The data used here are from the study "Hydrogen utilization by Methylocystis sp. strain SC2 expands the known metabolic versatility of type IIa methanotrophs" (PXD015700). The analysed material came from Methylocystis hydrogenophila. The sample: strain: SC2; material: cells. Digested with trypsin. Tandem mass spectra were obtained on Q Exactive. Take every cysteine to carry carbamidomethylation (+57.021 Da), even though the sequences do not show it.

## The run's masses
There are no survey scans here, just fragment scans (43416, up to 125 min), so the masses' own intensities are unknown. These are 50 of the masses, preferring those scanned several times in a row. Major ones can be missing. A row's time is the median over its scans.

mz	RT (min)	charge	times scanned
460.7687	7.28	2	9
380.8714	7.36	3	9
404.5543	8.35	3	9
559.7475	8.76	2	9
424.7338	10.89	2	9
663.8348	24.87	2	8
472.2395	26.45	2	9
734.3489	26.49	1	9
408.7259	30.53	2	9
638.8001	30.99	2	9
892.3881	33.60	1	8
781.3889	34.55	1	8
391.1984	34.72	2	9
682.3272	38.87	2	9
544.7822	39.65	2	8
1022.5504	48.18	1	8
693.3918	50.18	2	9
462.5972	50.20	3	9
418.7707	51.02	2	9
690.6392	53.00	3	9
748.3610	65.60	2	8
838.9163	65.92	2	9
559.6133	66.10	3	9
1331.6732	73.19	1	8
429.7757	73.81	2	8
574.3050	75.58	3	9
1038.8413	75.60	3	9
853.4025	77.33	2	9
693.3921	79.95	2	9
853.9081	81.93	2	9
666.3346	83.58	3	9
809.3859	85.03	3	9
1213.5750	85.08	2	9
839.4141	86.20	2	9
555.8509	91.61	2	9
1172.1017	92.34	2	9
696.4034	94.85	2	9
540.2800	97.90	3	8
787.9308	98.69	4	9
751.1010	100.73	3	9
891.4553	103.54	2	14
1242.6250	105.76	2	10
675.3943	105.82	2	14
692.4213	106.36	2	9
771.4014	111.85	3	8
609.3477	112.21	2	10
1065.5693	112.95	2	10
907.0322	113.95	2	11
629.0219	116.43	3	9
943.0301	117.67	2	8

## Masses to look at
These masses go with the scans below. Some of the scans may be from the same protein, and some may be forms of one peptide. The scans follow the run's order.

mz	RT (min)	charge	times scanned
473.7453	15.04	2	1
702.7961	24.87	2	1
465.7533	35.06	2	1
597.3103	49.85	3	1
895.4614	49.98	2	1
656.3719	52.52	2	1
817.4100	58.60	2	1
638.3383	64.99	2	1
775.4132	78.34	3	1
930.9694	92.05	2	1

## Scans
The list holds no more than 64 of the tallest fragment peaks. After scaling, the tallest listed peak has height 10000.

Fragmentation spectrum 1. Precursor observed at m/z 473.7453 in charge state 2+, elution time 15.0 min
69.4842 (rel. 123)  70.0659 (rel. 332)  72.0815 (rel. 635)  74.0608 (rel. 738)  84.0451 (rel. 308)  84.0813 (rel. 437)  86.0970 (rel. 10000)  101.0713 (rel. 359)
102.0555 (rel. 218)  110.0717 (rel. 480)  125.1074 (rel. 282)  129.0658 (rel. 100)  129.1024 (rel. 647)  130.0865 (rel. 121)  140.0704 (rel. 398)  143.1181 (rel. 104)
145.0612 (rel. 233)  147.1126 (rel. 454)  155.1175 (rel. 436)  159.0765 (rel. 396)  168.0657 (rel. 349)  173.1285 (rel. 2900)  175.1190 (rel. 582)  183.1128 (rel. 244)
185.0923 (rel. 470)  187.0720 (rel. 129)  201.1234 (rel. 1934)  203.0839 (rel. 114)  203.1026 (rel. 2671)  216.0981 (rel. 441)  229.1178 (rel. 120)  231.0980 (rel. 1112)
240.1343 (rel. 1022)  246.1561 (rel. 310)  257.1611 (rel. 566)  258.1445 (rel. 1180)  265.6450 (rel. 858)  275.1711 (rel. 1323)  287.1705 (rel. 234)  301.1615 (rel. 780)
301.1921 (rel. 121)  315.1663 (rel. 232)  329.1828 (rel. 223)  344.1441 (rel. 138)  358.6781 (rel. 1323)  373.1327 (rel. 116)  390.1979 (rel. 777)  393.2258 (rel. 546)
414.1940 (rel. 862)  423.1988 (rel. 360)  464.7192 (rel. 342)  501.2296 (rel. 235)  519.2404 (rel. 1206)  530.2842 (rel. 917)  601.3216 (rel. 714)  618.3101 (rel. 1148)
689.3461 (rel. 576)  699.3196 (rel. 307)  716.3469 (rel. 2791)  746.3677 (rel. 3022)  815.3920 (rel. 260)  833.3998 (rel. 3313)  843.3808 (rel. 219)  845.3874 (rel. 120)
Candidate: LSGAVEDQK
ID confidence: confident
Alternative assignments: nothing close
Peak identities: y(1)+ 147.11 | y(2)+ 275.17 | y(3)+ 390.20 | y(4)+ 519.24 | y(5)+ 618.31 | y(6)+ 689.35 | y(7)+ 746.37 | y(8)+ 833.40 | b(2)+ 201.12 | b(3)+ 258.14 | b(4)+ 329.18 | y(1)-H2O+ 129.10 | y(1)-NH3+ 130.09 | y(2)-H2O+ 257.16 | y(4)-H2O+ 501.23 | y(8)-H2O+ 815.39 | b(2)-H2O+ 183.11 | b(3)-H2O+ 240.13 | a(2)+ 173.13 | internal GA 129.07 | internal SG 145.06 | internal SGA 216.10 | internal VE 229.12 | internal SGAV 315.17 | internal VED 344.14 | internal EDQ 373.13 | immonium V 72.08 | immonium E-H2O 84.05 | immonium K-NH3 84.08 | immonium L/I 86.10 | immonium Q 101.07 | immonium E 102.06

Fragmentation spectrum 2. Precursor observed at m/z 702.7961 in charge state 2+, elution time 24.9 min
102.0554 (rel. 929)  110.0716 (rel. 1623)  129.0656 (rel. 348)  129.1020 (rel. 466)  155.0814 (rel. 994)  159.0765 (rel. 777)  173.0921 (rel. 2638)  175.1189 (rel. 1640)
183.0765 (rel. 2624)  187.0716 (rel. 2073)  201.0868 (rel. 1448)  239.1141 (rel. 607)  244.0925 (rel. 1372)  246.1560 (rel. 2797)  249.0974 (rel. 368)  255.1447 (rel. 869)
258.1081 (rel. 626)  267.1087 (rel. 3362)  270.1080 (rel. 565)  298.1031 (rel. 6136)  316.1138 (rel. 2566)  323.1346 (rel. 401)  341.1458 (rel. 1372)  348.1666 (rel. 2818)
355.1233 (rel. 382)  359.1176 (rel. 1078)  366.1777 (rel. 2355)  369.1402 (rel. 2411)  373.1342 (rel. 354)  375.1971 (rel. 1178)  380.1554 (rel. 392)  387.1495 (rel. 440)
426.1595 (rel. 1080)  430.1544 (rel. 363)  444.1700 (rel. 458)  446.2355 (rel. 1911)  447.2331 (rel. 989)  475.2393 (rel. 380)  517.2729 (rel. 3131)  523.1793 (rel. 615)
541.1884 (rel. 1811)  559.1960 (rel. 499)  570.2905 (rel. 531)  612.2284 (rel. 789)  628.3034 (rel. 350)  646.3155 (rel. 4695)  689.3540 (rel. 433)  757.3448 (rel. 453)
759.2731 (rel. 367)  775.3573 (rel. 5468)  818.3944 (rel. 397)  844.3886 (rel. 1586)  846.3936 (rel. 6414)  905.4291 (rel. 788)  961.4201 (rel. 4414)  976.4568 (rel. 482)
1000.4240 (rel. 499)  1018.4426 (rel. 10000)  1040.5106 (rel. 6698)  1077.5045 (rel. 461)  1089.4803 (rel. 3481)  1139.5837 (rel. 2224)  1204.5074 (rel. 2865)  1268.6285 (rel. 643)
Candidate: EADAGDAEEAAEAR
ID confidence: confident
Alternative assignments: nothing close
Peak identities: y(1)+ 175.12 | y(2)+ 246.16 | y(3)+ 375.20 | y(4)+ 446.24 | y(5)+ 517.27 | y(6)+ 646.32 | y(7)+ 775.36 | y(8)+ 846.39 | y(9)+ 961.42 | y(10)+ 1018.44 | y(11)+ 1089.48 | y(12)+ 1204.51 | b(2)+ 201.09 | b(3)+ 316.11 | b(4)+ 387.15 | b(5)+ 444.17 | b(6)+ 559.20 | b(8)+ 759.27 | y(6)-H2O+ 628.30 | y(7)-H2O+ 757.34 | y(10)-H2O+ 1000.42 | b(2)-H2O+ 183.08 | b(3)-H2O+ 298.10 | b(4)-H2O+ 369.14 | b(5)-H2O+ 426.16 | b(6)-H2O+ 541.19 | b(7)-H2O+ 612.23 | a(1)+ 102.06 | a(2)+ 173.09 | internal AG 129.07 | internal AD-CO 159.08 | internal AD 187.07 | internal DAG 244.09 | internal ADA 258.11 | internal DAGD 359.12 | internal GDAE 373.13

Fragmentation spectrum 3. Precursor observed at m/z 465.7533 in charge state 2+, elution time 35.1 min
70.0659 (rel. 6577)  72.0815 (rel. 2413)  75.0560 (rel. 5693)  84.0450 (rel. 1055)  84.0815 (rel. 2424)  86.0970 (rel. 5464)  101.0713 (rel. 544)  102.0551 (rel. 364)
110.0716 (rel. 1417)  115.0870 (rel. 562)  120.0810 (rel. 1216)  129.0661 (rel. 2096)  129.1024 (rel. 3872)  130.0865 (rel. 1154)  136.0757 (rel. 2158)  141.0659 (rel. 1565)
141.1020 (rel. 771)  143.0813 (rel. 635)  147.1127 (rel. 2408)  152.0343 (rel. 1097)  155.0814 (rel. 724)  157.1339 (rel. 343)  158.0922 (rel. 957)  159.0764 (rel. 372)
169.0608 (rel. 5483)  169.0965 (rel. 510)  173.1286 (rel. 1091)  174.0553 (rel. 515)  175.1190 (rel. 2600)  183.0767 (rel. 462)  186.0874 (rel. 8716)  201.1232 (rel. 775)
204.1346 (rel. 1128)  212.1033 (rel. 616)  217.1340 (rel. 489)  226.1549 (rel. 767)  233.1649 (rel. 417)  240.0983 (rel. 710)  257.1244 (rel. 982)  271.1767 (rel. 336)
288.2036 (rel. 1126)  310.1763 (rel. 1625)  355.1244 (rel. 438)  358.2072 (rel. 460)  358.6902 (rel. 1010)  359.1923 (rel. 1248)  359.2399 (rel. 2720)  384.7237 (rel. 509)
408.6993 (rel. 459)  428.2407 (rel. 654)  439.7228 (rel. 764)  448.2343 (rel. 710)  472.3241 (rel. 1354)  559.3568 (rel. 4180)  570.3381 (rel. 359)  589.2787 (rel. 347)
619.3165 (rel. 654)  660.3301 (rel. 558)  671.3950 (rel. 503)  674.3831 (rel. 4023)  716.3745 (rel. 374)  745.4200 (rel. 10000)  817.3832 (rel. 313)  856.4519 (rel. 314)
Candidate: GQADSIALR
ID confidence: tentative
Alternative assignments: GQADSLALR (tentative)
The sequence fits with Ile and with Leu.
Peak identities for the leading candidate: y(1)+ 175.12 | y(2)+ 288.20 | y(3)+ 359.24 | y(4)+ 472.32 | y(5)+ 559.36 | y(6)+ 674.38 | y(7)+ 745.42 | b(2)+ 186.09 | b(3)+ 257.12 | y(2)-NH3+ 271.18 | y(8)-NH3+ 856.45 | y(8)-H2O++ 428.24 | b(2)-NH3+ 169.06 | b(3)-NH3+ 240.10 | b(4)-NH3+ 355.12 | a(2)+ 158.09 | internal SI-CO 173.13 | internal SI 201.12 | immonium Q-NH3 84.05 | immonium L/I 86.10 | immonium Q 101.07

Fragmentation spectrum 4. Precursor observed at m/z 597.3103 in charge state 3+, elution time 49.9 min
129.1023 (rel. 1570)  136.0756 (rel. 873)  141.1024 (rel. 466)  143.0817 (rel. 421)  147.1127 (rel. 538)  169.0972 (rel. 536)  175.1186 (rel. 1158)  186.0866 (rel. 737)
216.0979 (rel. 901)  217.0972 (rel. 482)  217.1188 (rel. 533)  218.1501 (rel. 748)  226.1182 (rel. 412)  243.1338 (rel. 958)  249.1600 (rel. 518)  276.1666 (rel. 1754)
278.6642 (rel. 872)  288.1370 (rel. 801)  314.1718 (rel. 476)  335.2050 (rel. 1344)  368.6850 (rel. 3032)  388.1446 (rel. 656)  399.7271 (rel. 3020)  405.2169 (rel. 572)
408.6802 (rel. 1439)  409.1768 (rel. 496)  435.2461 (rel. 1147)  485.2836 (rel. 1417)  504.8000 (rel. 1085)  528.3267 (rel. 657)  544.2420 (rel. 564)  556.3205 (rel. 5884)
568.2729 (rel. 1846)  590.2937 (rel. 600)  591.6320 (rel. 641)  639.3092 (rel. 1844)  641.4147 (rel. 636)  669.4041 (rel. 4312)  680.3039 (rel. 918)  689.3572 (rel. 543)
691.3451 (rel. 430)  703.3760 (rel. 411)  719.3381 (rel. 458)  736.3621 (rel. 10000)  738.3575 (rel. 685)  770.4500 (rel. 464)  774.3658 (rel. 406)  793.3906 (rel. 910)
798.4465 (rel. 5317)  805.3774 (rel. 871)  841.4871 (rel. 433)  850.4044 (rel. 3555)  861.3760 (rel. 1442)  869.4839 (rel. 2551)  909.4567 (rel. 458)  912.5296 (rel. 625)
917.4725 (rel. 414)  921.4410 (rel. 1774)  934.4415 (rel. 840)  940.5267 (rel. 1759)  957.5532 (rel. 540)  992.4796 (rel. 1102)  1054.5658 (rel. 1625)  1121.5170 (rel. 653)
Candidate: RGASIALEAANPAYETR
ID confidence: confident
Alternative assignments: nothing close
Peak identities: y(1)+ 175.12 | y(2)+ 276.17 | y(4)+ 568.27 | y(5)+ 639.31 | y(6)+ 736.36 | y(6)++ 368.69 | y(7)+ 850.40 | y(8)+ 921.44 | y(9)+ 992.48 | y(10)+ 1121.52 | b(5)+ 485.28 | b(6)+ 556.32 | b(6)++ 278.66 | b(7)+ 669.40 | b(7)++ 335.21 | b(8)+ 798.45 | b(8)++ 399.73 | b(9)+ 869.48 | b(9)++ 435.25 | b(10)+ 940.53 | b(11)+ 1054.57 | y(6)-NH3+ 719.34 | a(6)+ 528.33 | a(8)+ 770.45 | a(9)+ 841.49 | a(10)+ 912.53 | p-NH3+++ 591.63 | internal PA-CO 141.10 | internal AA 143.08 | internal PA 169.10 | internal AN 186.09 | internal GAS 216.10 | internal LE 243.13 | internal ALE 314.17 | immonium Y 136.08

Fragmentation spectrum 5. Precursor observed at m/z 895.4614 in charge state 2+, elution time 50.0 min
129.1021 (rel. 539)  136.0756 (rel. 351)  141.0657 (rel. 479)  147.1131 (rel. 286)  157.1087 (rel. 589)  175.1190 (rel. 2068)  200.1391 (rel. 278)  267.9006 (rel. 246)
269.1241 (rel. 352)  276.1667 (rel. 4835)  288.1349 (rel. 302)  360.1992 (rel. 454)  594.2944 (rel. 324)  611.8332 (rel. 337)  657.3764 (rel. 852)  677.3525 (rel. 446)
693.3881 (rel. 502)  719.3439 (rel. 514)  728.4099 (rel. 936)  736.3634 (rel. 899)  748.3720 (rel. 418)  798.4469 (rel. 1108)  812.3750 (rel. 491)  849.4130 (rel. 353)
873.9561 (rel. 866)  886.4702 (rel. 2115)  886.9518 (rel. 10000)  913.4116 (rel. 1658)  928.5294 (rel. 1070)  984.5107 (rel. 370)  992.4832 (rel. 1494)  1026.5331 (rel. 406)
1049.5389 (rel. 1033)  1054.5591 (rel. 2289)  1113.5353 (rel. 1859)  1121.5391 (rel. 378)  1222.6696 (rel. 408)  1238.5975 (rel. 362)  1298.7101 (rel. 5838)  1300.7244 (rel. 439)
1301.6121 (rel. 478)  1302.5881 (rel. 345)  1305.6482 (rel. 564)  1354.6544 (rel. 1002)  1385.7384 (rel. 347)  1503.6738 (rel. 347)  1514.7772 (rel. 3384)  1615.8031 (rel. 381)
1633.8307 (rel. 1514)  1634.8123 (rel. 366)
Same neutral mass as scan 4, at another charge and at about the same time. Shared peaks include that scan's b(8)+, b(11)+, y(1)+, y(2)+, y(6)+, y(9)+ and y(10)+.
Candidate: RGASIALEAANPAYETR
ID confidence: confident
Alternative assignments: nothing close
Peak identities: y(1)+ 175.12 | y(2)+ 276.17 | y(6)+ 736.36 | y(9)+ 992.48 | y(10)+ 1121.54 | y(12)+ 1305.65 | y(16)+ 1633.83 | b(8)+ 798.45 | b(11)+ 1054.56 | b(13)+ 1222.67 | b(13)++ 611.83 | b(14)+ 1385.74 | b(15)+ 1514.78 | b(16)+ 1615.80 | y(1)-H2O+ 157.11 | y(6)-NH3+ 719.34 | p-H2O++ 886.47 | p-NH3++ 886.95 | immonium Y 136.08

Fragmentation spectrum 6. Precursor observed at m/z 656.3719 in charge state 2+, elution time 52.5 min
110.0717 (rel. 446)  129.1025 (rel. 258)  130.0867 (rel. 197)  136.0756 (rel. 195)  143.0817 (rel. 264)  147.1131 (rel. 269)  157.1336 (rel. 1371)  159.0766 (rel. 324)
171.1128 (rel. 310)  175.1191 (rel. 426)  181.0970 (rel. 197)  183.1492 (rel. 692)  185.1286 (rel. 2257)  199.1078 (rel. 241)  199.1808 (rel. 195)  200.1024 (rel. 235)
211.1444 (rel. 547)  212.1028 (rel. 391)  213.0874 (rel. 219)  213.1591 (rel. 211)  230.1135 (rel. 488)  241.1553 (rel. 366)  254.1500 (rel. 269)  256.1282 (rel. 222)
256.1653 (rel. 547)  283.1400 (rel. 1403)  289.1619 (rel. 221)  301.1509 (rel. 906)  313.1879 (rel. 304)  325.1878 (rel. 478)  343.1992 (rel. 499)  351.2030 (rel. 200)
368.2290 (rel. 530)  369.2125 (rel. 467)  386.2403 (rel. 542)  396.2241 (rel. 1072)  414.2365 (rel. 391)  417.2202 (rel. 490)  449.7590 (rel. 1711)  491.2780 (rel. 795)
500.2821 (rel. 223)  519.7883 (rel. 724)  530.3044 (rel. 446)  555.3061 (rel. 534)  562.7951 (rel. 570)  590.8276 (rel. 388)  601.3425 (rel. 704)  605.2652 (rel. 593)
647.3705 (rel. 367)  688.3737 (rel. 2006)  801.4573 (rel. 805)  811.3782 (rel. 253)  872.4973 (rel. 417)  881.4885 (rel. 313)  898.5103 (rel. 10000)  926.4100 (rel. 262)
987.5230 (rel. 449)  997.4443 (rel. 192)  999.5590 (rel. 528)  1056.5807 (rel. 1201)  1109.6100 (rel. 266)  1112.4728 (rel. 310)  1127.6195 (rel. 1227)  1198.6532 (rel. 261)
Candidate: IAAGTPISAIQNR
ID confidence: confident
Alternative assignments: nothing close
Peak identities: y(1)+ 175.12 | y(2)+ 289.16 | y(3)+ 417.22 | y(4)+ 530.30 | y(5)+ 601.34 | y(6)+ 688.37 | y(7)+ 801.46 | y(8)+ 898.51 | y(8)++ 449.76 | y(9)+ 999.56 | y(9)++ 500.28 | y(10)+ 1056.58 | y(11)+ 1127.62 | y(12)+ 1198.65 | b(2)+ 185.13 | b(3)+ 256.17 | b(4)+ 313.19 | b(5)+ 414.24 | y(8)-NH3+ 881.49 | y(9)-H2O++ 491.28 | y(10)-H2O++ 519.79 | y(11)-H2O+ 1109.61 | y(11)-H2O++ 555.31 | y(12)-H2O++ 590.83 | b(5)-H2O+ 396.22 | a(2)+ 157.13 | a(5)+ 386.24 | p-H2O++ 647.37 | internal AA 143.08 | internal GT 159.08 | internal TP-CO 171.11 | internal TP-H2O 181.10 | internal PI-CO 183.15 | internal TP 199.11 | internal AAG 200.10 | internal PI 211.14 | internal AGT-H2O 212.10 | internal AGT 230.11 | internal GTP 256.13 | internal AAGT 301.15 | internal GTPI 369.21

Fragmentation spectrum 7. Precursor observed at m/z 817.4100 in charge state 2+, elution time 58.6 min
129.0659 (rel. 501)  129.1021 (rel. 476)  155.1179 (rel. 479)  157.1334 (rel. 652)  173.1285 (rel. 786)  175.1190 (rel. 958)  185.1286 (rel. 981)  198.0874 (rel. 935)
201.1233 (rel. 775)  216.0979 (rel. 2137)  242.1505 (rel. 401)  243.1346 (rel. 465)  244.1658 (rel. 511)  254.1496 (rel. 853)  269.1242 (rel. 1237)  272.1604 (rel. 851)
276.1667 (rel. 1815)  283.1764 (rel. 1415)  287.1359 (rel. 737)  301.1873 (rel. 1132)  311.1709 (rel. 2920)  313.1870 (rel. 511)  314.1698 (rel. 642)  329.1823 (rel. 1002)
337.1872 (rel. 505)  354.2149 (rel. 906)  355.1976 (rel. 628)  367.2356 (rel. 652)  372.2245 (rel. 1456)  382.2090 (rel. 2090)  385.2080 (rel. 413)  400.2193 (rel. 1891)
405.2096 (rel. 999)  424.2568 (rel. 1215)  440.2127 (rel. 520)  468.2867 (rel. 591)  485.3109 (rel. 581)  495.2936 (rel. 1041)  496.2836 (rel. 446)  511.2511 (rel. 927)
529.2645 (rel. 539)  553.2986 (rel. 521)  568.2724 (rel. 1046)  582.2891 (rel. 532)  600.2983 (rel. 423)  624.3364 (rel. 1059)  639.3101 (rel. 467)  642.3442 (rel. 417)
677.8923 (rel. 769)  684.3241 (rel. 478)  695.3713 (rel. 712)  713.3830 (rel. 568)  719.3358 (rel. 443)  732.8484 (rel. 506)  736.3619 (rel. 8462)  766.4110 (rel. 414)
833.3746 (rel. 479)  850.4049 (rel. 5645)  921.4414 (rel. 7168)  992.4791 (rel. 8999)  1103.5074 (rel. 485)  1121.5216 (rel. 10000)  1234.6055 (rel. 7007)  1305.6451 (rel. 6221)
Against scan 5, this peptide measures about 156.10 Da lighter. Shared peaks include that scan's y(1)+, y(2)+, y(6)+, y(9)+, y(10)+ and y(12)+. Shifted by that mass: scan 5's b(8)+ to 642.34 (b(7)+ here).
Candidate: GASIALEAANPAYETR
ID confidence: confident
Alternative assignments: nothing close
Peak identities: y(1)+ 175.12 | y(2)+ 276.17 | y(3)+ 405.21 | y(4)+ 568.27 | y(5)+ 639.31 | y(6)+ 736.36 | y(7)+ 850.40 | y(8)+ 921.44 | y(9)+ 992.48 | y(10)+ 1121.52 | y(11)+ 1234.61 | y(12)+ 1305.65 | b(2)+ 129.07 | b(3)+ 216.10 | b(4)+ 329.18 | b(5)+ 400.22 | b(7)+ 642.34 | b(8)+ 713.38 | y(6)-NH3+ 719.34 | y(7)-NH3+ 833.37 | y(10)-H2O+ 1103.51 | b(3)-H2O+ 198.09 | b(4)-H2O+ 311.17 | b(5)-H2O+ 382.21 | b(6)-H2O+ 495.29 | b(7)-H2O+ 624.34 | b(8)-H2O+ 695.37 | b(9)-H2O+ 766.41 | a(4)+ 301.19 | a(5)+ 372.22 | internal IA-CO 157.13 | internal SI-CO 173.13 | internal IA 185.13 | internal SI 201.12 | internal LE 243.13 | internal ASI-H2O 254.15 | internal ASI 272.16 | internal ALE 314.17 | internal ALEA 385.21

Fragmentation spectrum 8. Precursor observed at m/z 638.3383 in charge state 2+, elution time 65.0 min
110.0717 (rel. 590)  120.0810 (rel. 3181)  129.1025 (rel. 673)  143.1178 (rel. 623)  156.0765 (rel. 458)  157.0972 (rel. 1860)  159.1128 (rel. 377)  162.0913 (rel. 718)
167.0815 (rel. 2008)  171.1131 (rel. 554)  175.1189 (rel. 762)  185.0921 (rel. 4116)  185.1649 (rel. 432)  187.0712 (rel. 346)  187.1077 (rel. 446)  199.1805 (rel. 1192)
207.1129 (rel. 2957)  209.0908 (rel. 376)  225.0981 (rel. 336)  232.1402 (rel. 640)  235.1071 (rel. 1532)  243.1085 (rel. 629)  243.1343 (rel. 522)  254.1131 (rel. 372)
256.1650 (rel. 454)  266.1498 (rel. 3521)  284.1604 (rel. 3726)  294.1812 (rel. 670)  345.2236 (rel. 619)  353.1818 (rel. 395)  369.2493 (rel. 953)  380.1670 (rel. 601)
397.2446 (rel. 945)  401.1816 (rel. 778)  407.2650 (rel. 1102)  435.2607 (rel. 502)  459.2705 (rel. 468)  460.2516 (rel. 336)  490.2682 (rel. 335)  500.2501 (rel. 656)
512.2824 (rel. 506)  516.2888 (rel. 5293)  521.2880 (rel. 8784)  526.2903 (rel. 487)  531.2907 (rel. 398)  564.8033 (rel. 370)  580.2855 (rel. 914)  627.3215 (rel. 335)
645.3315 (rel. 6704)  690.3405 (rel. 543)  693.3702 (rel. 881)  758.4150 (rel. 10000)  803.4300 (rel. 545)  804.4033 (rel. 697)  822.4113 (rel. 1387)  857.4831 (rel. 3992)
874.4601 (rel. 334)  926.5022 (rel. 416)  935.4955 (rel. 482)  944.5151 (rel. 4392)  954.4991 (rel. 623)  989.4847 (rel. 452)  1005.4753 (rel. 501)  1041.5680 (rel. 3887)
Candidate: FSPSVIEGNLGR
ID confidence: confident
Alternative assignments: nothing close
Peak identities: y(1)+ 175.12 | y(2)+ 232.14 | y(3)+ 345.22 | y(4)+ 459.27 | y(5)+ 516.29 | y(6)+ 645.33 | y(7)+ 758.42 | y(8)+ 857.48 | y(9)+ 944.52 | y(10)+ 1041.57 | y(10)++ 521.29 | y(11)++ 564.80 | b(2)+ 235.11 | y(6)-H2O+ 627.32 | y(9)-H2O+ 926.50 | y(10)-H2O++ 512.28 | b(4)-H2O+ 401.18 | b(5)-H2O+ 500.25 | a(2)+ 207.11 | internal LG-CO 143.12 | internal SP-CO 157.10 | internal SV-CO 159.11 | internal SP-H2O 167.08 | internal LG 171.11 | internal SP 185.09 | internal EG 187.07 | internal SV 187.11 | internal IE 243.13 | internal PSV-H2O 266.15 | internal PSV 284.16 | internal PSVI 397.24 | internal PSVIE 526.29 | immonium F 120.08

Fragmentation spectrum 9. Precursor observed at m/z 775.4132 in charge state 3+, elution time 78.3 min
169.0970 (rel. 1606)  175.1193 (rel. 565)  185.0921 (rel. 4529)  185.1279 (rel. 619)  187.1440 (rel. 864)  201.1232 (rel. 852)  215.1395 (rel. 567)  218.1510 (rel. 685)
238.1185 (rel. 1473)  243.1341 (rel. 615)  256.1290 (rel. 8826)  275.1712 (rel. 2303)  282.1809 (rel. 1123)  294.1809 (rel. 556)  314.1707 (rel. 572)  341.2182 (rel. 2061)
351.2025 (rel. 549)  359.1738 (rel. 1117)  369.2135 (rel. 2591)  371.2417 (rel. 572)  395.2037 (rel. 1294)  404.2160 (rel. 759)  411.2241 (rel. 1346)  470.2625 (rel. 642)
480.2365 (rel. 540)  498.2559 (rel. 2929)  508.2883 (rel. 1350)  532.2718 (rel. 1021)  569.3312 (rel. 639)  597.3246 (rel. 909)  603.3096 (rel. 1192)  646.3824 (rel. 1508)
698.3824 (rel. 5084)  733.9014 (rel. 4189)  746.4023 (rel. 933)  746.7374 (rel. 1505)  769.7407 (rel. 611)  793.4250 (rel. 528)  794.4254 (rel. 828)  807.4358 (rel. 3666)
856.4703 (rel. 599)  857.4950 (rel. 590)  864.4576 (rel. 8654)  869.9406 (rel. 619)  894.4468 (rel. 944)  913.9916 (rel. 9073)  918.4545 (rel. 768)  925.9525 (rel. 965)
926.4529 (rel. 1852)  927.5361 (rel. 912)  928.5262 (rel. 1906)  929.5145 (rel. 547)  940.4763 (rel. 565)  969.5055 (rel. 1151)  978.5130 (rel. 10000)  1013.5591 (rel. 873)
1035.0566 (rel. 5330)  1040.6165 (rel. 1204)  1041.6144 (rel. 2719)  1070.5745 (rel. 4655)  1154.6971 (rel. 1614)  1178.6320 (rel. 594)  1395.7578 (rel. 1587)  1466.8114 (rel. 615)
Candidate: unidentified

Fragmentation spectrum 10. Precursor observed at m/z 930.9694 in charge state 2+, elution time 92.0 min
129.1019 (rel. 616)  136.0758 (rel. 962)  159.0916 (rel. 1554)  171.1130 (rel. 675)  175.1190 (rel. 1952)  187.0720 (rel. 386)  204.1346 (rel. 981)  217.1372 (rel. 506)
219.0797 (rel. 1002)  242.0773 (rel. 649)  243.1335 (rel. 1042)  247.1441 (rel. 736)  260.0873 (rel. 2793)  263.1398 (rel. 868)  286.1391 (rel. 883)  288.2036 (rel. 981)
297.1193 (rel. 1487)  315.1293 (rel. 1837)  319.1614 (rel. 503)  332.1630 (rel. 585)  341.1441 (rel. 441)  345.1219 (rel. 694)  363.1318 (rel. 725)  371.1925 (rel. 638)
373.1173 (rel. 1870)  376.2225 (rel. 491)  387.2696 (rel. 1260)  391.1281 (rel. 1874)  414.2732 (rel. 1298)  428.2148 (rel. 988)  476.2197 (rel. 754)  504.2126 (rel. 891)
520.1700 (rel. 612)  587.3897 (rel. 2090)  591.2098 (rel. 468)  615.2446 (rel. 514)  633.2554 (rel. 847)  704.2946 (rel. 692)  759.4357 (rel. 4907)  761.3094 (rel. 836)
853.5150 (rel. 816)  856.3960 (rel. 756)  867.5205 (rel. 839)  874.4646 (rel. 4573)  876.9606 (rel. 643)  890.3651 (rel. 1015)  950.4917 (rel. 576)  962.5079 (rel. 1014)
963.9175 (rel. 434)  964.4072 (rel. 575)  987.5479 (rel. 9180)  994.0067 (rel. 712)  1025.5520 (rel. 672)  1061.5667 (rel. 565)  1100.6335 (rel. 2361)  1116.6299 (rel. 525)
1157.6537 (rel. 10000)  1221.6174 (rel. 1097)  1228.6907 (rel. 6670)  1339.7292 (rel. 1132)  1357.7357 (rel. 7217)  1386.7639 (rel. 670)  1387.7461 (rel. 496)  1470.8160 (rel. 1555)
Candidate: GDSMIEAGILDGDTVVIR
ID confidence: confident
Alternative assignments: nothing close
Peak identities: y(1)+ 175.12 | y(2)+ 288.20 | y(3)+ 387.27 | y(5)+ 587.39 | y(7)+ 759.44 | y(8)+ 874.46 | y(9)+ 987.55 | y(10)+ 1100.63 | y(11)+ 1157.65 | y(12)+ 1228.69 | y(13)+ 1357.74 | y(14)+ 1470.82 | b(3)+ 260.09 | b(4)+ 391.13 | b(5)+ 504.21 | b(6)+ 633.26 | b(7)+ 704.29 | b(8)+ 761.31 | y(13)-H2O+ 1339.73 | b(3)-H2O+ 242.08 | b(4)-H2O+ 373.12 | b(6)-H2O+ 615.24 | b(9)-H2O+ 856.40 | a(4)+ 363.13 | a(5)+ 476.22 | internal GI 171.11 | internal SM 219.08 | internal IE 243.13 | internal LDG 286.14 | internal SMI 332.16 | internal IEAG 371.19

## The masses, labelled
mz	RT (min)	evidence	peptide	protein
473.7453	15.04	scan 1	LSGAVEDQK	cobT
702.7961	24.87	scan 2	EADAGDAEEAAEAR	cobT
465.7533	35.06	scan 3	GQADSIALR (I or L uncertain)	cobT
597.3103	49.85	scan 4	RGASIALEAANPAYETR	lexA
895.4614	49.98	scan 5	RGASIALEAANPAYETR	lexA
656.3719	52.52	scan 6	IAAGTPISAIQNR	lexA
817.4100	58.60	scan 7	GASIALEAANPAYETR	lexA
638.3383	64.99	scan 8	FSPSVIEGNLGR	lexA
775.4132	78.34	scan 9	unknown	-
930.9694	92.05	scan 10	GDSMIEAGILDGDTVVIR	lexA

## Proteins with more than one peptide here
- Scans 1, 2 and 3: 3 peptides of Cobaltochelatase subunit CobT (cobT, A0ABX6EI89, Methylocystis rosea). These scans cover residues 76-84, 197-205 and 289-302 of its 640 residues.
- Scans 4, 5, 6, 7, 8 and 10: 5 peptides of LexA repressor (lexA, A0ABX6ENY9, Methylocystis rosea). These scans cover residues 85-96, 120-132, 155-172 and 200-216 of its 236 residues.